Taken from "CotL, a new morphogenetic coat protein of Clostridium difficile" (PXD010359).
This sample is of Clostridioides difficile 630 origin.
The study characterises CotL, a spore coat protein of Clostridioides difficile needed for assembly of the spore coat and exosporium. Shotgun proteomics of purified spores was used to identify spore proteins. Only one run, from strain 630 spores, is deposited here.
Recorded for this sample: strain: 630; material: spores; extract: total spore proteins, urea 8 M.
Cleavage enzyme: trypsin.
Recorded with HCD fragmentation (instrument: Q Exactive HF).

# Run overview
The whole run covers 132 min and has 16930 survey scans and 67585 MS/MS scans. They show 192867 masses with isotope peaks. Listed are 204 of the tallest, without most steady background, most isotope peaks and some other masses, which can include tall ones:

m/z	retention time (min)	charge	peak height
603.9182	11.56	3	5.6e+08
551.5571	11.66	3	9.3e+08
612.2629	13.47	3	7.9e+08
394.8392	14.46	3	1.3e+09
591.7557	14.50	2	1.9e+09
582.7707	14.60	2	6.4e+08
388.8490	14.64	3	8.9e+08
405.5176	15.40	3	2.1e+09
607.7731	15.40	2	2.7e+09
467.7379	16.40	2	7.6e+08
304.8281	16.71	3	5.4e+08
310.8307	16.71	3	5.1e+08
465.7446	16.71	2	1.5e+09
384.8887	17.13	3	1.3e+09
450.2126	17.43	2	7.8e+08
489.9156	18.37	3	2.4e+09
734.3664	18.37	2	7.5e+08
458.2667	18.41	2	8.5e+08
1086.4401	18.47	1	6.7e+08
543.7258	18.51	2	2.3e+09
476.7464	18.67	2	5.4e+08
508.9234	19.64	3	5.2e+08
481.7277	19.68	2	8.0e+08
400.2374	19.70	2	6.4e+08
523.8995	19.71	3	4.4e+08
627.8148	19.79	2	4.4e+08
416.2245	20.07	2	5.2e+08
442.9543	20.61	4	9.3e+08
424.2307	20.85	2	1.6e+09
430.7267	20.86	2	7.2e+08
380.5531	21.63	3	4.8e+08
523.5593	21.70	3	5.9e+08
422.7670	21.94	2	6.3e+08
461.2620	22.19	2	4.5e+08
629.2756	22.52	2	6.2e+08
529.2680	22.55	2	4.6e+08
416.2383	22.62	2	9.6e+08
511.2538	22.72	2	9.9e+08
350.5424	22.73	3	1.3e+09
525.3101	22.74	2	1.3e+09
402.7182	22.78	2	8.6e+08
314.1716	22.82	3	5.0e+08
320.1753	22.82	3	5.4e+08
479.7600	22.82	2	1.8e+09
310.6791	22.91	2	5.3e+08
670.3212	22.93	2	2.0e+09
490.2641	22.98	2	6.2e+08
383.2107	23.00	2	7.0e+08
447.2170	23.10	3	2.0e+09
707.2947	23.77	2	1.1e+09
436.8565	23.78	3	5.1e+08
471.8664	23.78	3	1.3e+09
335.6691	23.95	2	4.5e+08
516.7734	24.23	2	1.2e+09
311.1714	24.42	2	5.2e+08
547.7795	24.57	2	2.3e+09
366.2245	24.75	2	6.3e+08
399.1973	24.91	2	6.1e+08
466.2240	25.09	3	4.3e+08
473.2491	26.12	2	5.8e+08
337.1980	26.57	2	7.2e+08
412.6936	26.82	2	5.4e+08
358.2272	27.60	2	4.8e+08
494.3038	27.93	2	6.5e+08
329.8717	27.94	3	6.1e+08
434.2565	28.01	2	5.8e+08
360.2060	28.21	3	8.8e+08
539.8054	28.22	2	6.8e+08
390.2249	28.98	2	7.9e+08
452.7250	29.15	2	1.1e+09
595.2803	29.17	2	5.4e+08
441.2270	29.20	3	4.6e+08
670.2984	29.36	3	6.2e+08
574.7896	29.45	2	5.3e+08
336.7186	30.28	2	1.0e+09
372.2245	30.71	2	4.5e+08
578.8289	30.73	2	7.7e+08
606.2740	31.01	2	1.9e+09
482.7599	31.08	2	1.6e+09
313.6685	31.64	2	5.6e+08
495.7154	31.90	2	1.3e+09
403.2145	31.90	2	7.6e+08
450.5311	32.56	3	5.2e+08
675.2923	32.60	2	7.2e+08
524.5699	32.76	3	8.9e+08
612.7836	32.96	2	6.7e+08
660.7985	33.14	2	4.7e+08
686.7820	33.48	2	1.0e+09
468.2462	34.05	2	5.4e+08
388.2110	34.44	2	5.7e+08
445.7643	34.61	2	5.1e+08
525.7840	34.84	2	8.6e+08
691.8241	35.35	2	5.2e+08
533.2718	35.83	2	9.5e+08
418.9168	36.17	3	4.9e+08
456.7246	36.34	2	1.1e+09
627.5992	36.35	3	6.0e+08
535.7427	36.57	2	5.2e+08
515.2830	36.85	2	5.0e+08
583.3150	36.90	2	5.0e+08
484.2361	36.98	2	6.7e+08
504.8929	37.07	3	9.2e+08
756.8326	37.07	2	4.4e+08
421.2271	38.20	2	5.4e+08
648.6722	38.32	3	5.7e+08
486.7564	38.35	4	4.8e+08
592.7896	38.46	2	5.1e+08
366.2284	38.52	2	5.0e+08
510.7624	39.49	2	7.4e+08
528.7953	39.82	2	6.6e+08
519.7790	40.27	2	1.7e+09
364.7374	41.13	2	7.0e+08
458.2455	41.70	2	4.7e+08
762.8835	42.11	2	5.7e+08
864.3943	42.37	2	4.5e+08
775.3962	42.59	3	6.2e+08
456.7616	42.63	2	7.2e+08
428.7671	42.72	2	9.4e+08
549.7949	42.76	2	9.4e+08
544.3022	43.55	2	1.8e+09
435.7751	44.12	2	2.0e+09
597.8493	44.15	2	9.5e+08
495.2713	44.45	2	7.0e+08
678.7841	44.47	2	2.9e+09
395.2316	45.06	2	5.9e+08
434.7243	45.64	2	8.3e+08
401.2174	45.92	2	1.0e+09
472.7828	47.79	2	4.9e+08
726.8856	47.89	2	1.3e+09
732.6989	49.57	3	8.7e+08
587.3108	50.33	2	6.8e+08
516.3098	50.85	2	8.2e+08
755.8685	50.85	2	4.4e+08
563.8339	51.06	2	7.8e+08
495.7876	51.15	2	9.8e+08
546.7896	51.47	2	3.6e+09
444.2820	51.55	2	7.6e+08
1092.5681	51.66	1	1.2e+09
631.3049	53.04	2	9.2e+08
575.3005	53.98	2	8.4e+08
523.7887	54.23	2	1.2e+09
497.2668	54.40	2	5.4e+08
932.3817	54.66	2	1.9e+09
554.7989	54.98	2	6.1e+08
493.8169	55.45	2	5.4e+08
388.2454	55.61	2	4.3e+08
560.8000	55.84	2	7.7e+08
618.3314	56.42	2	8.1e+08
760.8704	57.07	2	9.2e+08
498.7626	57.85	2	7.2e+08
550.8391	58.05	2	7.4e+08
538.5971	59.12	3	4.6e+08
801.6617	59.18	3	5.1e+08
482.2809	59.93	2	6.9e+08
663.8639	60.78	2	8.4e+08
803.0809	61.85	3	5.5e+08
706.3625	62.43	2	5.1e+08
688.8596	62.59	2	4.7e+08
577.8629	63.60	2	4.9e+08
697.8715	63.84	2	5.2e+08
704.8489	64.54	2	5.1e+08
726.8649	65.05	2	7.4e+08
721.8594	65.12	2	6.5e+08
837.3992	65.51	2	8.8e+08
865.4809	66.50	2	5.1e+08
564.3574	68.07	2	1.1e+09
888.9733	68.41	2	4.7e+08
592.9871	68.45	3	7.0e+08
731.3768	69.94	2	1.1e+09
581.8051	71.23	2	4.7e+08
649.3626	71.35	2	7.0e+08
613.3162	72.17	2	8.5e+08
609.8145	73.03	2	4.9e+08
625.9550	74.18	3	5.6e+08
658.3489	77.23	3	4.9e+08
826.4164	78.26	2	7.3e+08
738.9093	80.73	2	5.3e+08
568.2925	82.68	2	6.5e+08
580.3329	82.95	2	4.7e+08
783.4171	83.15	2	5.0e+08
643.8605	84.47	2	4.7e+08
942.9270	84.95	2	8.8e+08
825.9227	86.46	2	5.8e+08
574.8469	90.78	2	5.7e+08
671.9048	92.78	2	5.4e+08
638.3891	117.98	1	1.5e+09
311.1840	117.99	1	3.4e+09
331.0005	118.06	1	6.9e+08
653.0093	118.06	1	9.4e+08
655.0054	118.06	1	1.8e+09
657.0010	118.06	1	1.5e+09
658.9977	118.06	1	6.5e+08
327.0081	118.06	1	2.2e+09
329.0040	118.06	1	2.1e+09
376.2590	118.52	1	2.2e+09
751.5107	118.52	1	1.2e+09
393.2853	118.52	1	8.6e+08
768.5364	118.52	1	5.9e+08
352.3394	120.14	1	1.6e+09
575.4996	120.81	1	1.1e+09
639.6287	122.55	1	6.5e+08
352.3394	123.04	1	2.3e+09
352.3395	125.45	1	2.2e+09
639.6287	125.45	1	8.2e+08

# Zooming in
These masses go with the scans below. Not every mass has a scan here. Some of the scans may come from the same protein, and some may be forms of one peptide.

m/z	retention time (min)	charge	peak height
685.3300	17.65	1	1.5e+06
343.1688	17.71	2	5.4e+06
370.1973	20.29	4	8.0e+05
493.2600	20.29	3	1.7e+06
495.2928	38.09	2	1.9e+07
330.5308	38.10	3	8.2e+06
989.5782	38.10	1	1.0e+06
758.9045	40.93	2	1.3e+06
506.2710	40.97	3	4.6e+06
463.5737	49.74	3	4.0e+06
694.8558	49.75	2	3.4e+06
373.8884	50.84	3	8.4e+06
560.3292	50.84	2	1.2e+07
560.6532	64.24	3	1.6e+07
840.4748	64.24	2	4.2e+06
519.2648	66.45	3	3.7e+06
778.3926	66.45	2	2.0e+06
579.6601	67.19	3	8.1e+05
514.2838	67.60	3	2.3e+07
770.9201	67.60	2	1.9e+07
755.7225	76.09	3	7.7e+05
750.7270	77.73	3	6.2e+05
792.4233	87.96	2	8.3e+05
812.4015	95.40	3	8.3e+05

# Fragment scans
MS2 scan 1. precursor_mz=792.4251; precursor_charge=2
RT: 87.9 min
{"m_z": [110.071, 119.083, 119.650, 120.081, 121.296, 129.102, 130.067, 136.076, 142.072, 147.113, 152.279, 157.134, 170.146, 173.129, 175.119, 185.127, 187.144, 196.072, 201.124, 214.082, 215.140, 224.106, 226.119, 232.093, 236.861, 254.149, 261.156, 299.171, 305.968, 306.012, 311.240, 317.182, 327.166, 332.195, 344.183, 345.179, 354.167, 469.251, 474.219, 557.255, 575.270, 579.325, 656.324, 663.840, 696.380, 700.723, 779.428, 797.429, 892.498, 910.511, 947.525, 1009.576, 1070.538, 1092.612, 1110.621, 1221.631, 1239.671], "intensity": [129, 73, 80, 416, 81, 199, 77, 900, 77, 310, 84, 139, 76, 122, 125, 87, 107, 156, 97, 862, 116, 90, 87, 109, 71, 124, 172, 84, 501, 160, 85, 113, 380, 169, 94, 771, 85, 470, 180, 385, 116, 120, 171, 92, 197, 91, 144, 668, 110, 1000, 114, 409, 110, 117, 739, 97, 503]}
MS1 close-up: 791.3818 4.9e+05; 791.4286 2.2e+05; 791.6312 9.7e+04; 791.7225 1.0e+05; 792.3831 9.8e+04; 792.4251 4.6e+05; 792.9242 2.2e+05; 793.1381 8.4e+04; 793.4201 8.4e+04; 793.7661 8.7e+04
Explained peaks: y1 at 147.11 | y3 at 261.16 | y4 at 332.20 | y5 at 469.25 | y7 at 696.38 | y8 at 797.43 | y9 at 910.51 | y10 at 1009.58 | y11 at 1110.62 | y12 at 1239.67 | b2 at 232.09 | b3 at 345.18 | b4 at 474.22 | b5 at 575.27 | y1-H2O at 129.10 | y9-H2O at 892.50 | y11-H2O at 1092.61 | b2-H2O at 214.08 | b3-H2O at 327.17 | b5-H2O at 557.26 | b6-H2O at 656.32 | a3 at 317.18 | int. TV-CO at 173.13 | int. TL-CO at 187.14 | int. TV at 201.12 | int. TL at 215.14 | int. TLE at 344.18 | imm(H) at 110.07
Putative peptide: (carb)-STLETVLTNLHAGGK, good

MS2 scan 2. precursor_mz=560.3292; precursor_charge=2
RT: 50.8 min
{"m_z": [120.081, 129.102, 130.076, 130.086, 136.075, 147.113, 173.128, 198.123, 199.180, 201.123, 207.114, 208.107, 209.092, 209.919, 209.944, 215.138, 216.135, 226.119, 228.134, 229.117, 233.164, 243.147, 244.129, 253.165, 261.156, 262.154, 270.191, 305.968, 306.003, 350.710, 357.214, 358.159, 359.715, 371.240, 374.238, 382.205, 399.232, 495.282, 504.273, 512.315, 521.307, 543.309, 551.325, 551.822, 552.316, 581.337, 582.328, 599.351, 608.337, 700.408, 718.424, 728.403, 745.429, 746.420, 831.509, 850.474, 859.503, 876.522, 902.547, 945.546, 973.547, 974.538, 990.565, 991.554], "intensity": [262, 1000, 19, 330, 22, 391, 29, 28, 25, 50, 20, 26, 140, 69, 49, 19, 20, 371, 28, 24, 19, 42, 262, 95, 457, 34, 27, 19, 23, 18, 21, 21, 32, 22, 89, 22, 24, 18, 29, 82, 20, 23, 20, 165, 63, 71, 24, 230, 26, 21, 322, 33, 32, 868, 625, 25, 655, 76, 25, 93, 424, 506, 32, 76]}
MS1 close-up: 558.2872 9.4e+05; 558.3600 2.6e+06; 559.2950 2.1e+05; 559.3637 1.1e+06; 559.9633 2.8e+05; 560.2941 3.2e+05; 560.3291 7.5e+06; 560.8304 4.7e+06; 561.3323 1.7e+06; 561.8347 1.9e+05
Explained peaks: y1 at 147.11 | y2 at 261.16 | y3 at 374.24 | y4 at 521.31 | y5 at 608.34 | y7 at 850.47 | b2 at 270.19 | b3 at 399.23 | b4 at 512.32 | b5 at 599.35 | b6 at 746.42 | b7 at 859.50 | b8 at 973.55 | y1-H2O at 129.10 | y1-NH3 at 130.09 | y2-H2O at 243.15 | y2-NH3 at 244.13 | y3-NH3 at 357.21 | y4-NH3 at 504.27 | y8-NH3++ at 495.28 | b2-NH3 at 253.17 | b3-NH3 at 382.21 | b5-H2O at 581.34 | b5-NH3 at 582.33 | b6-H2O at 728.40 | a3 at 371.24 | a6 at 718.42 | a7 at 831.51 | a8 at 945.55 | prec-H2O++ at 551.33 | prec-NH3++ at 551.82 | int. LS-CO at 173.13 | int. LS at 201.12 | int. LN at 228.13 | imm(F) at 120.08
Putative peptide: LRELSFLNK, firm

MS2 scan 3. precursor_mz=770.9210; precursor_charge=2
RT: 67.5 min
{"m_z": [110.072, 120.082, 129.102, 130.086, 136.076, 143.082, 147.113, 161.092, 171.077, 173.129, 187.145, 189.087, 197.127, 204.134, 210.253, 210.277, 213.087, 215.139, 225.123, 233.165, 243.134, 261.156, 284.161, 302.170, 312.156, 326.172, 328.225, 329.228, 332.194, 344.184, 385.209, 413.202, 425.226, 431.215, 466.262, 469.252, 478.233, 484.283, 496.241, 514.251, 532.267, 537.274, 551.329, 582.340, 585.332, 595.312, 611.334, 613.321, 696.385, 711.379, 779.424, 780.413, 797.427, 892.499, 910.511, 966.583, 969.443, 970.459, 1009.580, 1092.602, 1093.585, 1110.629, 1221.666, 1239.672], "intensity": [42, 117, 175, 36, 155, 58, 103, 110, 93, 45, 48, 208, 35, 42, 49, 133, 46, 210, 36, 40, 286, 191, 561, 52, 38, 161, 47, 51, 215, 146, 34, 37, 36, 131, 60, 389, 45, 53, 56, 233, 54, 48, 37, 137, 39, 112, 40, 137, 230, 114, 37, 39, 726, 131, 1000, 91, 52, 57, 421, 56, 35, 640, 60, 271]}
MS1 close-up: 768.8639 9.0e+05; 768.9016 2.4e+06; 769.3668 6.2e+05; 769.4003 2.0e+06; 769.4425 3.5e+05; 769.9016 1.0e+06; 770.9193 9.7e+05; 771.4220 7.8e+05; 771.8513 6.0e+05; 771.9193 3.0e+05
Against scan 1, the neutral mass is about 43.01 Da lighter. Recurring here: that scan's y4, y5, y7, y8, y9, y10, y11 and y12. Moved by the same mass: scan 1's b2 to 189.09, b3 to 302.17, b4 to 431.22, b5 to 532.27.
Explained peaks: y1 at 147.11 | y2 at 204.13 | y3 at 261.16 | y4 at 332.19 | y5 at 469.25 | y6 at 582.34 | y7 at 696.39 | y8 at 797.43 | y9 at 910.51 | y10 at 1009.58 | y11 at 1110.63 | y12 at 1239.67 | b2 at 189.09 | b3 at 302.17 | b4 at 431.22 | b5 at 532.27 | y1-H2O at 129.10 | y1-NH3 at 130.09 | y8-H2O at 779.42 | y9-H2O at 892.50 | y12-H2O at 1221.67 | y12-H2O++ at 611.33 | b2-H2O at 171.08 | b3-H2O at 284.16 | b4-H2O at 413.20 | b5-H2O at 514.25 | b6-H2O at 613.32 | a2 at 161.09 | int. TL-CO at 187.15 | int. TL-H2O at 197.13 | int. TL at 215.14 | int. LE-H2O at 225.12 | int. LE at 243.13 | int. TLE-H2O at 326.17 | int. TLE at 344.18 | imm(H) at 110.07
Putative peptide: STLETVLTNLHAGGK, firm

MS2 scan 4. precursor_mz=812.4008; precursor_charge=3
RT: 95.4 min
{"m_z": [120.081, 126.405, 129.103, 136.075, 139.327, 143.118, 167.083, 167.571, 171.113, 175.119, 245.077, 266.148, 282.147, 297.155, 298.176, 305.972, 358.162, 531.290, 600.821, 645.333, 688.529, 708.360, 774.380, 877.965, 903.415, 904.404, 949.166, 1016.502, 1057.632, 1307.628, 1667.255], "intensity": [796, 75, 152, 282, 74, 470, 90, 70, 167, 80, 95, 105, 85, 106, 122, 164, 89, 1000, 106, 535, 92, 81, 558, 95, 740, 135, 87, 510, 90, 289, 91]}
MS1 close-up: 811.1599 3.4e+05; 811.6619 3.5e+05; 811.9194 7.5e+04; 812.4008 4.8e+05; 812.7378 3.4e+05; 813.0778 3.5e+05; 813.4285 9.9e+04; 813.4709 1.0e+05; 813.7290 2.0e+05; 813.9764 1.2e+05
Explained peaks: y1 at 175.12 | y5 at 531.29 | y5++ at 266.15 | y6 at 645.33 | y7 at 774.38 | y8 at 903.42 | y9 at 1016.50 | y12 at 1307.63 | b2 at 171.11 | a2 at 143.12 | int. DE at 245.08 | int. DEL at 358.16 | imm(F) at 120.08
Putative peptide: GIVDSVTVDELGSFLEENPSTAR, good

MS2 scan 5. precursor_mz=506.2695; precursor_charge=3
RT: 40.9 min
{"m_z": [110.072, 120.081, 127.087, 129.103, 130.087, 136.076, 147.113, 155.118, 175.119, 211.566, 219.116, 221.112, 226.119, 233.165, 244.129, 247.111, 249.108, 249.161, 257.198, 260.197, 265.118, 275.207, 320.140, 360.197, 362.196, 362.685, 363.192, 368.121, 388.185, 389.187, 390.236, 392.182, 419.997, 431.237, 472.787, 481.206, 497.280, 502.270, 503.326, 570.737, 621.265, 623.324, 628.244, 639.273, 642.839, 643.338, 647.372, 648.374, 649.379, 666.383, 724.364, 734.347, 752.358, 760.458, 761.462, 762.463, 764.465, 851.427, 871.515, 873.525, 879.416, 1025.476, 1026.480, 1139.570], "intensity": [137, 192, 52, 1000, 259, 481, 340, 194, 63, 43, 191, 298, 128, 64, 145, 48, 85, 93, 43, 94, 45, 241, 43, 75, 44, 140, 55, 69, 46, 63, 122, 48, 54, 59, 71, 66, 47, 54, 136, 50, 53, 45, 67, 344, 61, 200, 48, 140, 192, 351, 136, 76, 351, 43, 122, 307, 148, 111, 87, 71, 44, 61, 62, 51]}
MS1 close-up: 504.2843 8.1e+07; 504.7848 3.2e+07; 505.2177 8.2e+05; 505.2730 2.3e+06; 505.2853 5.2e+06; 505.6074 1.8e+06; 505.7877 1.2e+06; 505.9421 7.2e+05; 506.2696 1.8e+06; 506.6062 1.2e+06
Explained peaks: y1 at 147.11 | y2 at 275.21 | y3 at 390.24 | y4 at 503.33 | y5 at 666.38 | y8++ at 497.28 | y10++ at 623.32 | b6 at 639.27 | b6++ at 320.14 | b7 at 752.36 | b8 at 851.43 | y1-H2O at 129.10 | y1-NH3 at 130.09 | y2-H2O at 257.20 | y5-H2O at 648.37 | b6-H2O at 621.27 | b7-H2O at 734.35 | a7 at 724.36 | int. HDD at 368.12 | int. YID at 392.18 | int. IHDD at 481.21 | imm(H) at 110.07 | imm(Y) at 136.08
Putative peptide: TGIHDDIVYIDKK, firm

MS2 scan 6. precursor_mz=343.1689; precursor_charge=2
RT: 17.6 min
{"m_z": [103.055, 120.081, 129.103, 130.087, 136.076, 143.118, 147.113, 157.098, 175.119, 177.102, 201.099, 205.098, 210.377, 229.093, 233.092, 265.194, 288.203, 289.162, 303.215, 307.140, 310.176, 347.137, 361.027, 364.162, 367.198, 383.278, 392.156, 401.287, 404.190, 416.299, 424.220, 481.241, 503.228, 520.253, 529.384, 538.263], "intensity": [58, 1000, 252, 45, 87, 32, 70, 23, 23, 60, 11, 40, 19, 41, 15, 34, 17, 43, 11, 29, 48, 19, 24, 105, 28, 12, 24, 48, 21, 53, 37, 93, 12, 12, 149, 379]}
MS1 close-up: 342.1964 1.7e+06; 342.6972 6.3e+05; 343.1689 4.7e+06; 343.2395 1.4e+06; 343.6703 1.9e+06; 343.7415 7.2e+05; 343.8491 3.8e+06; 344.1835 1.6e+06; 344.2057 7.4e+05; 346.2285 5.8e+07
Explained peaks: y1 at 147.11 | y2 at 310.18 | y3 at 367.20 | y4 at 424.22 | y5 at 481.24 | y6 at 538.26 | b2 at 205.10 | y1-H2O at 129.10 | y1-NH3 at 130.09 | a2 at 177.10 | int. GGGG at 229.09 | imm(F) at 120.08 | imm(Y) at 136.08
Putative peptide: FGGGGYK, firm

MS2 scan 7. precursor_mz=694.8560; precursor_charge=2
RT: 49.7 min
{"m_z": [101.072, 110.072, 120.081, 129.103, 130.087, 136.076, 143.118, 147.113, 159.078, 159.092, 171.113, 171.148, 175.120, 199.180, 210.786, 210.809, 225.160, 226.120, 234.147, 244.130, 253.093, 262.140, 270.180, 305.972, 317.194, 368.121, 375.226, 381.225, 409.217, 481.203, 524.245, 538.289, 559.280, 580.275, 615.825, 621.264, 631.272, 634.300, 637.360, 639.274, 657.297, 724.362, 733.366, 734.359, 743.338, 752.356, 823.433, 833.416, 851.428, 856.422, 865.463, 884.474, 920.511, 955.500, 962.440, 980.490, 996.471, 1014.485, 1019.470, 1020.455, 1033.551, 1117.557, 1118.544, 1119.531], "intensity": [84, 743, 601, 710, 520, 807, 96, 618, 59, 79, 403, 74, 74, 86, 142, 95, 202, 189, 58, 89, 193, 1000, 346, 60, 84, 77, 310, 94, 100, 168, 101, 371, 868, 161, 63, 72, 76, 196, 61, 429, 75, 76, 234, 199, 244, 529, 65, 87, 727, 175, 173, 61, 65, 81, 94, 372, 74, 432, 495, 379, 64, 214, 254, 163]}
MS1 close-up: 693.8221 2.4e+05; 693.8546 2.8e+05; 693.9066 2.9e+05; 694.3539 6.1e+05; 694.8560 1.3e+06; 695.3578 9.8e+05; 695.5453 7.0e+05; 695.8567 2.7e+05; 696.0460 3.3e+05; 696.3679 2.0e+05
Against scan 5, the neutral mass is about 128.09 Da lighter. Recurring here: that scan's b6, b7, b8 and y1. Shifted by that mass, divided by the ion's charge: that scan's y3 to 262.14 (y2 here), y5 to 538.29 (y4 here), y10++ to 559.28 (y9++ here).
Explained peaks: y1 at 147.11 | y2 at 262.14 | y3 at 375.23 | y4 at 538.29 | y5 at 637.36 | y7 at 865.46 | y8 at 980.49 | y9 at 1117.56 | y9++ at 559.28 | y10++ at 615.83 | b2 at 159.08 | b4 at 409.22 | b5 at 524.25 | b6 at 639.27 | b7 at 752.36 | b8 at 851.43 | b9 at 1014.49 | y1-H2O at 129.10 | y1-NH3 at 130.09 | y2-H2O at 244.13 | b6-H2O at 621.26 | b7-H2O at 734.36 | b8-H2O at 833.42 | b9-H2O at 996.47 | a4 at 381.23 | a7 at 724.36 | a8 at 823.43 | int. GI-CO at 143.12 | int. GI at 171.11 | int. HD at 253.09 | int. HDD at 368.12 | int. IHDD at 481.20 | imm(H) at 110.07 | imm(Y) at 136.08
Putative peptide: TGIHDDIVYIDK, firm

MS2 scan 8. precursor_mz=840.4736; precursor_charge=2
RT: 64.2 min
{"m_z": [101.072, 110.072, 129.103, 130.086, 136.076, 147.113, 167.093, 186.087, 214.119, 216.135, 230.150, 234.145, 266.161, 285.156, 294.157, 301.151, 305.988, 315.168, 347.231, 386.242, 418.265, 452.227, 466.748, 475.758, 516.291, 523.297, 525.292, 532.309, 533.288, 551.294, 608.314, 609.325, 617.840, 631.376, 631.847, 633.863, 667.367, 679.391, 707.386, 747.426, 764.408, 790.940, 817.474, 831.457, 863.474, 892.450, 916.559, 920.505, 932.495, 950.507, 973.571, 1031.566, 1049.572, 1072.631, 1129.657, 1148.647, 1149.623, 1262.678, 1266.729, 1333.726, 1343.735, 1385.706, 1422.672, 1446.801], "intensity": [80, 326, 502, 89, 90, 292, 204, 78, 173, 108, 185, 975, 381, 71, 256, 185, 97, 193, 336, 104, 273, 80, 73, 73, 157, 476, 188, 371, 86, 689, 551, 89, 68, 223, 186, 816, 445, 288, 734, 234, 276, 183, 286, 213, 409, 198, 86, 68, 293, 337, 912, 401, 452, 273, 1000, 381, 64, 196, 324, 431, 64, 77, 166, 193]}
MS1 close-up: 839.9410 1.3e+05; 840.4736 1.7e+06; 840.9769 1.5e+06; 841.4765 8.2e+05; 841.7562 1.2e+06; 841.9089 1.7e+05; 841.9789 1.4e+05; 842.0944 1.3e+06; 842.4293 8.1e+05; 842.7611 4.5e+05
Explained peaks: y1 at 147.11 | y2 at 234.15 | y3 at 347.23 | y4 at 418.27 | y5 at 532.31 | y6 at 631.38 | y8 at 817.47 | y9 at 916.56 | y10 at 973.57 | y11 at 1072.63 | y12 at 1129.66 | y13 at 1266.73 | y13++ at 633.86 | y16++ at 747.43 | y17++ at 790.94 | b4 at 301.15 | b6 at 551.29 | b7 at 608.31 | b8 at 707.39 | b9 at 764.41 | b10 at 863.47 | b11 at 950.51 | b11++ at 475.76 | b12 at 1049.57 | b12++ at 525.29 | b13 at 1148.65 | b14 at 1262.68 | b14++ at 631.85 | b15 at 1333.73 | b15++ at 667.37 | b16 at 1446.80 | y1-H2O at 129.10 | y1-NH3 at 130.09 | b6-H2O at 533.29 | b11-H2O at 932.50 | b11-H2O++ at 466.75 | b12-H2O at 1031.57 | b12-H2O++ at 516.29 | a3 at 216.14 | a6 at 523.30 | a8 at 679.39 | int. NA at 186.09 | int. VN at 214.12 | int. VNA at 285.16 | int. HGV at 294.16 | int. SGGL at 315.17 | imm(H) at 110.07
Putative peptide: VSGGLHGVGVSVVNALSK, firm

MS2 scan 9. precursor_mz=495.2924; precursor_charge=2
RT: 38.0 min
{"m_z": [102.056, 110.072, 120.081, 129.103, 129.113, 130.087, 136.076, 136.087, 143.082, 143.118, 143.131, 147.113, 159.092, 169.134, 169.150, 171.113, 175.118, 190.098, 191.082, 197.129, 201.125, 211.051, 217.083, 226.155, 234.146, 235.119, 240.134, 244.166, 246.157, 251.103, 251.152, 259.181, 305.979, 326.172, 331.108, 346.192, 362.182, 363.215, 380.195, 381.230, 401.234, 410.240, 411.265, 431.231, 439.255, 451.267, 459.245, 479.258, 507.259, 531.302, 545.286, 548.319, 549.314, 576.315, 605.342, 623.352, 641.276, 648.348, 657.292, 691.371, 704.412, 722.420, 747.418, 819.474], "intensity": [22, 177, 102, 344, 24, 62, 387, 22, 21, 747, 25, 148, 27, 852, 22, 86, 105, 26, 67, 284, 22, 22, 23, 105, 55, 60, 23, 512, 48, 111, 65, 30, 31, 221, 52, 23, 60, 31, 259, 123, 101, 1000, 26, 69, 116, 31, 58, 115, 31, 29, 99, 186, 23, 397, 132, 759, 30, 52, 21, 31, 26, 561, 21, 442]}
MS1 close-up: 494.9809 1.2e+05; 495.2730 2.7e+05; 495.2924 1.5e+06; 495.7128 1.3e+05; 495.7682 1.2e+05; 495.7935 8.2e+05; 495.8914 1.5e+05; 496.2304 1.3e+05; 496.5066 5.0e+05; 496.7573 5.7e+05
Explained peaks: y1 at 147.11 | y2 at 244.17 | y5 at 623.35 | y6 at 722.42 | y7 at 819.47 | y7++ at 410.24 | b2 at 171.11 | y1-H2O at 129.10 | y1-NH3 at 130.09 | y2-H2O at 226.16 | y3-H2O at 363.22 | y5-H2O at 605.34 | y6-H2O at 704.41 | y7-H2O++ at 401.23 | a2 at 143.12 | int. PV-CO at 169.13 | int. PV at 197.13 | int. HP at 235.12 | int. IH at 251.15 | int. PVE at 326.17 | int. EIH-H2O at 362.18 | int. EIH at 380.20 | int. IPVE at 439.26 | int. PVEIH at 576.32 | imm(E) at 102.06 | imm(H) at 110.07
Putative peptide: GIPVEIHPK, firm

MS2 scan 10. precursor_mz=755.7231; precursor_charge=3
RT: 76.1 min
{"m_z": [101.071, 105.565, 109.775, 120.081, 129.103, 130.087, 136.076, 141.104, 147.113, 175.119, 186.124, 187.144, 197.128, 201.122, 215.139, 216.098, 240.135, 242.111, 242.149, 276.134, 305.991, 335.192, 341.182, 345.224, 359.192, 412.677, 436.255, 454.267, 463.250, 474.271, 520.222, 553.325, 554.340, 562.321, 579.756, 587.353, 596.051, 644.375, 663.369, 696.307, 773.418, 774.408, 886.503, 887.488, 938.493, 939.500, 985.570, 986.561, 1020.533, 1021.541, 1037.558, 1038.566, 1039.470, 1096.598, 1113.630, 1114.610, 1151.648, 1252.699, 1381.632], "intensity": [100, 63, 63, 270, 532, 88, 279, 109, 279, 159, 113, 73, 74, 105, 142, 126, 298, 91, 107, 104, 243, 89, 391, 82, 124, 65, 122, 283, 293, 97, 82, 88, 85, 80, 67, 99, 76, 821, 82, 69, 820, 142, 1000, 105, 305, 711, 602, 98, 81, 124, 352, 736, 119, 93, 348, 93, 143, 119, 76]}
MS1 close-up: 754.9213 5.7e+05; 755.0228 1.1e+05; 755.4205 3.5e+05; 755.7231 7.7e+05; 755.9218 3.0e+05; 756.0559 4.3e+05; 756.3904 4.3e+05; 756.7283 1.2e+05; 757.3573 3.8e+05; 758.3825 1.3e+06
Explained peaks: y1 at 175.12 | y3 at 345.22 | y4 at 474.27 | y5 at 587.35 | y6 at 644.38 | y7 at 773.42 | y8 at 886.50 | y9 at 985.57 | y10 at 1113.63 | b2 at 276.13 | b5 at 696.31 | b7++ at 412.68 | b9 at 1039.47 | b9++ at 520.22 | y10-NH3 at 1096.60 | int. GAS at 216.10 | imm(Q) at 101.07 | imm(Y) at 136.08
Putative peptide: M(ox)KQEYGASQIQVLEGLEAVR, firm

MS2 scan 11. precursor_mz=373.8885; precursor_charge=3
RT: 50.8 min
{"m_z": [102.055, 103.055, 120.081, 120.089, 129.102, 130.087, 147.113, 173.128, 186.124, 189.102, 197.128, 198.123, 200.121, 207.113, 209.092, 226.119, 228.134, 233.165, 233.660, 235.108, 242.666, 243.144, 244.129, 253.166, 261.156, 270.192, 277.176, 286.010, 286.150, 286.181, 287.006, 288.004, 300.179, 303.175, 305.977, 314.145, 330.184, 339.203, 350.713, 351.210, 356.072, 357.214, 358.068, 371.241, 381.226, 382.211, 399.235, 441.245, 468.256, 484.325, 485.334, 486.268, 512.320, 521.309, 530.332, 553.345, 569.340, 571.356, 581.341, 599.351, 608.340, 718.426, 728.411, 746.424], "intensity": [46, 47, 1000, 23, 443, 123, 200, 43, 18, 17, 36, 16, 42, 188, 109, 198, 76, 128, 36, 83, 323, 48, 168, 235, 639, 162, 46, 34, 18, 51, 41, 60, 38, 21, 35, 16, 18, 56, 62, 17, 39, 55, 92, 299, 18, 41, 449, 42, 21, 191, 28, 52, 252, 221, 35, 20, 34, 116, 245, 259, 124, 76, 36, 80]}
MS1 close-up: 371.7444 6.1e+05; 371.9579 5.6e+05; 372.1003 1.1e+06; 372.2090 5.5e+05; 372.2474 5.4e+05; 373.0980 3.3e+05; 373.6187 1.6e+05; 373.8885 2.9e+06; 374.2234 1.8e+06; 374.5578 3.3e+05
The same neutral mass as scan 2, at another charge and at about the same time. Recurring here: scan 2's b3, b4, b5, b6, y1, y2, y4 and y5.
Explained peaks: y1 at 147.11 | y2 at 261.16 | y4 at 521.31 | y5 at 608.34 | b2 at 270.19 | b3 at 399.24 | b3++ at 200.12 | b4 at 512.32 | b5 at 599.35 | b5++ at 300.18 | b6 at 746.42 | y1-H2O at 129.10 | y1-NH3 at 130.09 | y2-H2O at 243.14 | y2-NH3 at 244.13 | y3-NH3 at 357.21 | b2-NH3 at 253.17 | b3-H2O at 381.23 | b3-NH3 at 382.21 | b5-H2O at 581.34 | b6-H2O at 728.41 | a3 at 371.24 | a4 at 484.33 | a5 at 571.36 | a6 at 718.43 | int. SF-CO at 207.11 | int. LN at 228.13 | int. SF at 235.11 | int. RE at 286.15 | int. RELS at 486.27 | imm(E) at 102.06 | imm(F) at 120.08
Putative peptide: LRELSFLNK, firm

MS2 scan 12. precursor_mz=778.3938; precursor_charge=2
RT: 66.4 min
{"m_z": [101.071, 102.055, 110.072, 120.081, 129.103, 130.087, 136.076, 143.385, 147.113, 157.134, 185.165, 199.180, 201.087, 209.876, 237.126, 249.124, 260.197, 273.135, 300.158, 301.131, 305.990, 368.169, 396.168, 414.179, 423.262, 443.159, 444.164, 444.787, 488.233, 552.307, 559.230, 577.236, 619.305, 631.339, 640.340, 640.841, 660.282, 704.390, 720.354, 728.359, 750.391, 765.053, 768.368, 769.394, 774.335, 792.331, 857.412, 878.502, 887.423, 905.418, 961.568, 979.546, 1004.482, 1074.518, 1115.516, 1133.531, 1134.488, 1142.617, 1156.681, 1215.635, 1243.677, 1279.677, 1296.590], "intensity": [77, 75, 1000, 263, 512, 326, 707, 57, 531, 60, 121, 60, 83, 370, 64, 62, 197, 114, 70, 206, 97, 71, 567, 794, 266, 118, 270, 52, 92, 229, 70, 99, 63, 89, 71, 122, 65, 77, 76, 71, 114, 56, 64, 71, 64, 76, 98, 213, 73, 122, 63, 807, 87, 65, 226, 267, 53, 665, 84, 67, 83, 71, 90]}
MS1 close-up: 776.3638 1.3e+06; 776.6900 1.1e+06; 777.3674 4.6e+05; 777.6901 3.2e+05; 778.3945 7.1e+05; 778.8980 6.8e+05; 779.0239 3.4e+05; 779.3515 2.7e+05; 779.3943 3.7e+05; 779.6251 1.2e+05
Explained peaks: y1 at 147.11 | y2 at 260.20 | y3 at 423.26 | y4 at 552.31 | y8 at 878.50 | y9 at 979.55 | y10 at 1142.62 | y11 at 1279.68 | y11++ at 640.34 | b3 at 414.18 | b4 at 577.24 | b7 at 792.33 | b8 at 905.42 | b9 at 1004.48 | b10 at 1133.53 | b11 at 1296.59 | y1-H2O at 129.10 | y1-NH3 at 130.09 | y11-H2O++ at 631.34 | b3-H2O at 396.17 | b4-H2O at 559.23 | b5-H2O at 660.28 | b7-H2O at 774.34 | b10-H2O at 1115.52 | a1 at 102.06 | a2 at 249.12 | prec-H2O++ at 769.39 | int. HY-CO at 273.14 | int. HY at 301.13 | imm(H) at 110.07 | imm(F) at 120.08 | imm(Y) at 136.08
Putative peptide: EFHYTGGLVEYIK, firm

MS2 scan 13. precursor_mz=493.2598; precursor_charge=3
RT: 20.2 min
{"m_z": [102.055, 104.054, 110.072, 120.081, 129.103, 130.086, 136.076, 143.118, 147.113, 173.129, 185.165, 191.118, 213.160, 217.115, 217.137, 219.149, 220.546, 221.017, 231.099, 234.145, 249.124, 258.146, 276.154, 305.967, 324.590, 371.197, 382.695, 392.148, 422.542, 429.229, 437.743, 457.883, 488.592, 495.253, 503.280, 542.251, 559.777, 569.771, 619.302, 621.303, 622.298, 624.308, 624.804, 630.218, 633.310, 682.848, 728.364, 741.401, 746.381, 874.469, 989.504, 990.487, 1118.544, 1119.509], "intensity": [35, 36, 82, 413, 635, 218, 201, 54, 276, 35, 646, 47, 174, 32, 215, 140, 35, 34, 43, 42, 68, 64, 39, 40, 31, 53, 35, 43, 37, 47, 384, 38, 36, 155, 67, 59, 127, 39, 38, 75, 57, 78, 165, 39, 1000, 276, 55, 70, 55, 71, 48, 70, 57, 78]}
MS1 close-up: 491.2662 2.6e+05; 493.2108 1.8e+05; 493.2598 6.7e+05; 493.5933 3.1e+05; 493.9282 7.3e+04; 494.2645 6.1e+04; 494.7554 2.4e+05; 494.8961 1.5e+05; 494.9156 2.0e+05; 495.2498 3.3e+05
Explained peaks: y1 at 147.11 | y2 at 276.15 | y6 at 746.38 | y7 at 874.47 | y7++ at 437.74 | y8 at 989.50 | y8++ at 495.25 | y9 at 1118.54 | y9++ at 559.78 | y10++ at 633.31 | y10+++ at 422.54 | y11++ at 682.85 | b2 at 213.16 | y1-H2O at 129.10 | y1-NH3 at 130.09 | y2-H2O at 258.15 | y6-H2O at 728.36 | y7-NH3++ at 429.23 | y10-H2O++ at 624.31 | y10-NH3++ at 624.80 | a2 at 185.17 | int. FED at 392.15 | imm(E) at 102.06 | imm(F) at 120.08
Putative peptide: IVFEDKREGQEK, firm

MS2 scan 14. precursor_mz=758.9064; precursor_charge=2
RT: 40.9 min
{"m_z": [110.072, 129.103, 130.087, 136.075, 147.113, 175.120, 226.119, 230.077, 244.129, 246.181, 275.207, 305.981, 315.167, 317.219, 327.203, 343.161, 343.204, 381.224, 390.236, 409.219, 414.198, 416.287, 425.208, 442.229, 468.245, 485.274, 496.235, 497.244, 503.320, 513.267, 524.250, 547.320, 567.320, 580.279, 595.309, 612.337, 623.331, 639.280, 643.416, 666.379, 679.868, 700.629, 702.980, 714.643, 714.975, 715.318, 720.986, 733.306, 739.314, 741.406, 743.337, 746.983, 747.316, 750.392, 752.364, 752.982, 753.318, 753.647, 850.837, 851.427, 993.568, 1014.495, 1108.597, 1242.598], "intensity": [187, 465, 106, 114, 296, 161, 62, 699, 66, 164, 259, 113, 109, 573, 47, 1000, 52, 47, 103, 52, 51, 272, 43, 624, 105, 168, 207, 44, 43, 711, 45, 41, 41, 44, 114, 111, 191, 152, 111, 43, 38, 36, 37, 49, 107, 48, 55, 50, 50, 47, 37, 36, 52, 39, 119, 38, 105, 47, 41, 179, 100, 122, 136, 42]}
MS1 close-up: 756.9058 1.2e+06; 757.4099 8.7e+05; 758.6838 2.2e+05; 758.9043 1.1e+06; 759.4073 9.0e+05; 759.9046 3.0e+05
The same neutral mass as scan 5, at another charge and at about the same time. The peaks in common include scan 5's b7, b8, y1, y2, y3, y4, y5 and y10++.
Explained peaks: y1 at 147.11 | y2 at 275.21 | y3 at 390.24 | y4 at 503.32 | y5 at 666.38 | y8 at 993.57 | y9 at 1108.60 | y10++ at 623.33 | y11++ at 679.87 | b4 at 409.22 | b5 at 524.25 | b6 at 639.28 | b7 at 752.36 | b8 at 851.43 | b9 at 1014.50 | b11 at 1242.60 | y1-H2O at 129.10 | y1-NH3 at 130.09 | a4 at 381.22 | prec-NH3++ at 750.39 | imm(H) at 110.07 | imm(Y) at 136.08
Putative peptide: TGIHDDIVYIDKK, firm

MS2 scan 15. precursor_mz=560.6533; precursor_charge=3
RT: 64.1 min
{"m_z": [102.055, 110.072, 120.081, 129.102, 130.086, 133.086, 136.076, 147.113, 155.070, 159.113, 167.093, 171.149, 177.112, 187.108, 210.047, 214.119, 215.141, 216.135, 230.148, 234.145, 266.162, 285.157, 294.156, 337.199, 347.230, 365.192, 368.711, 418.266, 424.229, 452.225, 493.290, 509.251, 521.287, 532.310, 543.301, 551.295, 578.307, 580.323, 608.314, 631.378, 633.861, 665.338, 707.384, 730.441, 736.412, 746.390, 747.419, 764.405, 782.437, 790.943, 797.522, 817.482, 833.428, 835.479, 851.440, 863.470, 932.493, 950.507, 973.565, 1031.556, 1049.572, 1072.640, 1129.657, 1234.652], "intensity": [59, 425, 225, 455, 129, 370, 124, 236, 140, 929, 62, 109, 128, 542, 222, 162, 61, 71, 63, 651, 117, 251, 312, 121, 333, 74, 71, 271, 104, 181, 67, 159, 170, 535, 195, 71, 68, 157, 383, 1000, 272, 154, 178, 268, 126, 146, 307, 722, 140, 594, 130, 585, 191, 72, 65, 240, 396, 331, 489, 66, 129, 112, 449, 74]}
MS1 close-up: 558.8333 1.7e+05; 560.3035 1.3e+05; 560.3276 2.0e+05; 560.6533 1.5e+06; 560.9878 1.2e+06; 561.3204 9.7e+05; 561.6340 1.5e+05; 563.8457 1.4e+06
Same neutral mass as scan 8, in a different charge state and at about the same time. The peaks in common include scan 8's y6, y8, y10, y11, y12, y13++, y16++ and y17++.
Explained peaks: y1 at 147.11 | y2 at 234.15 | y3 at 347.23 | y4 at 418.27 | y5 at 532.31 | y6 at 631.38 | y7 at 730.44 | y8 at 817.48 | y10 at 973.57 | y11 at 1072.64 | y12 at 1129.66 | y13++ at 633.86 | y16++ at 747.42 | y17++ at 790.94 | b2 at 187.11 | b6 at 551.30 | b7 at 608.31 | b8 at 707.38 | b9 at 764.41 | b10 at 863.47 | b11 at 950.51 | b12 at 1049.57 | y1-H2O at 129.10 | y1-NH3 at 130.09 | y17-NH3++ at 782.44 | b9-H2O at 746.39 | b11-H2O at 932.49 | b12-H2O at 1031.56 | a2 at 159.11 | a3 at 216.14 | a7 at 580.32 | a9 at 736.41 | a10 at 835.48 | int. VN at 214.12 | int. VNA at 285.16 | int. HGV at 294.16 | int. GGLH at 365.19 | imm(H) at 110.07
Putative peptide: VSGGLHGVGVSVVNALSK, firm

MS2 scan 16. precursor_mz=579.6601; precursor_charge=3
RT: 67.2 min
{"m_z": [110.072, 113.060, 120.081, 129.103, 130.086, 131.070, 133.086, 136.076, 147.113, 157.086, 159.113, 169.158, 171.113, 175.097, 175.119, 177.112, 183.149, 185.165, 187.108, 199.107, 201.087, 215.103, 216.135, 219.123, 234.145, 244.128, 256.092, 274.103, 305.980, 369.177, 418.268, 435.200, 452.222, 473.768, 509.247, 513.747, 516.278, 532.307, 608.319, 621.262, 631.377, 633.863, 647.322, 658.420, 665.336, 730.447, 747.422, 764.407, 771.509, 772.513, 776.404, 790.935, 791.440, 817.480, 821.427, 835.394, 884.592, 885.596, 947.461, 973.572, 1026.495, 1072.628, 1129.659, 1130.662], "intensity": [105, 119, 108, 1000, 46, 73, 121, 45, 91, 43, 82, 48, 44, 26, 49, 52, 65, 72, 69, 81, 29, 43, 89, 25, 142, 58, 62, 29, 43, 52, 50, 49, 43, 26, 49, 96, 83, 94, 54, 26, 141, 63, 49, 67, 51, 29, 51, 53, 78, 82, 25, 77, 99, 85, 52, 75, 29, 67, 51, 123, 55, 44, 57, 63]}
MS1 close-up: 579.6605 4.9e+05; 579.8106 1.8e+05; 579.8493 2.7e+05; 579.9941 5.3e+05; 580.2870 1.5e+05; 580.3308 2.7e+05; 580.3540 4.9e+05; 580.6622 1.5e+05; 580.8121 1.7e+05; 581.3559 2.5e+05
Compared with scan 15, the neutral mass is about 57.02 Da heavier. The peaks in common include that scan's y7, y8, y10, y11, y12, y13++, y16++ and y17++. Moved by the same mass: scan 15's b2 to 244.13, b6 to 608.32, b7 to 665.34, b8 to 764.41, b9 to 821.43.
Explained peaks: y1 at 147.11 | y2 at 234.15 | y4 at 418.27 | y5 at 532.31 | y6 at 631.38 | y7 at 730.45 | y8 at 817.48 | y10 at 973.57 | y11 at 1072.63 | y12 at 1129.66 | y13++ at 633.86 | y16++ at 747.42 | y17++ at 790.94 | b2 at 244.13 | b6 at 608.32 | b7 at 665.34 | b8 at 764.41 | b9 at 821.43 | y1-NH3 at 130.09 | b7-H2O at 647.32 | a1 at 129.10 | a2 at 216.14 | int. VS-CO at 159.11 | int. GL at 171.11 | int. VS at 187.11 | imm(H) at 110.07 | y17++ 13C at 791.44 | y12 13C at 1130.66
Putative peptide: (cam)-VSGGLHGVGVSVVNALSK, fair

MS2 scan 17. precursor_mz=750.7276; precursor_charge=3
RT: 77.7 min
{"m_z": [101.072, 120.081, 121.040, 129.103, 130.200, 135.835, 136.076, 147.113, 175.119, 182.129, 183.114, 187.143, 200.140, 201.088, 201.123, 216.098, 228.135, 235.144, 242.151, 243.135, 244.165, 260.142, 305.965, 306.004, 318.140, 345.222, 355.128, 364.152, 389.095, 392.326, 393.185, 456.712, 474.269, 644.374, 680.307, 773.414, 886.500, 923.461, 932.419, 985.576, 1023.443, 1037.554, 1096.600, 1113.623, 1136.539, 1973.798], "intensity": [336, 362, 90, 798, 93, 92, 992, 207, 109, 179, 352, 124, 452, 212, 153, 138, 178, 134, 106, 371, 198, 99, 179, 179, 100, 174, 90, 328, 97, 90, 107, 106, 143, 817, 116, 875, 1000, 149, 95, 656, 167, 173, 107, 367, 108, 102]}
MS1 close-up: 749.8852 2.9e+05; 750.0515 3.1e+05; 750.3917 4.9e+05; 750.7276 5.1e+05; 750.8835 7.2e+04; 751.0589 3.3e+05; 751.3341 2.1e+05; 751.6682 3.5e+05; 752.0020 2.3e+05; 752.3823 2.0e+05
Explained peaks: y1 at 175.12 | y3 at 345.22 | y4 at 474.27 | y6 at 644.37 | y7 at 773.41 | y8 at 886.50 | y9 at 985.58 | y10 at 1113.62 | b2 at 260.14 | b5 at 680.31 | b9 at 1023.44 | b10 at 1136.54 | y10-NH3 at 1096.60 | int. QV-CO at 200.14 | int. EA at 201.09 | int. SQ at 216.10 | int. QV at 228.14 | int. QI at 242.15 | int. LE at 243.14 | imm(Q) at 101.07 | imm(Y) at 136.08
Putative peptide: MKQEYGASQIQVLEGLEAVR with an M+1 precursor, firm

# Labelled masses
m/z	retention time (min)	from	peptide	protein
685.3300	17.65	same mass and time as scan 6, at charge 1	FGGGGYK	gyrB
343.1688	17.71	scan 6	FGGGGYK	gyrB
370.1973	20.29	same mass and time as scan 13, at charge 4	IVFEDKREGQEK	gyrB
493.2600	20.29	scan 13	IVFEDKREGQEK	gyrB
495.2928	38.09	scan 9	GIPVEIHPK	gyrB
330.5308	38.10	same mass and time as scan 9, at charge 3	GIPVEIHPK	gyrB
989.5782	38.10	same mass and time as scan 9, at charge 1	GIPVEIHPK	gyrB
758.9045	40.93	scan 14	TGIHDDIVYIDKK	gyrB
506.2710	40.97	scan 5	TGIHDDIVYIDKK	gyrB
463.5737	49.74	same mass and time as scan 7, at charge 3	TGIHDDIVYIDK	gyrB
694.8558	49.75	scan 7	TGIHDDIVYIDK	gyrB
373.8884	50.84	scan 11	LRELSFLNK	gyrB
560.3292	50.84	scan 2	LRELSFLNK	gyrB
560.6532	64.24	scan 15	VSGGLHGVGVSVVNALSK	gyrB
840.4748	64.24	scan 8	VSGGLHGVGVSVVNALSK	gyrB
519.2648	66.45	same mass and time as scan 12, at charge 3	EFHYTGGLVEYIK	gyrB
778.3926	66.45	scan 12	EFHYTGGLVEYIK	gyrB
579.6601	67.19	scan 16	(cam)-VSGGLHGVGVSVVNALSK (uncertain)	gyrB, if the peptide is right
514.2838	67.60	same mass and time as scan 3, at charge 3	STLETVLTNLHAGGK	gyrB
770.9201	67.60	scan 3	STLETVLTNLHAGGK	gyrB
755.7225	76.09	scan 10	M(ox)KQEYGASQIQVLEGLEAVR	gyrB
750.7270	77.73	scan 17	MKQEYGASQIQVLEGLEAVR with an M+1 precursor	gyrB
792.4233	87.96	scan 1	(carb)-STLETVLTNLHAGGK	gyrB
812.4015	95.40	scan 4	GIVDSVTVDELGSFLEENPSTAR	gyrB

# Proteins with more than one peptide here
- Scans 1, 2, 3, 4, 5, 6, 7, 8, 9, 10, 11, 12, 13, 14, 15 and 17: 11 peptides of DNA gyrase subunit B (gyrB, Q18C89). These scans cover residues 1-20, 76-84, 88-127, 189-197, 201-212, 215-227, 234-246 and 347-369 of its 633 residues. Scan 16 may belong here too.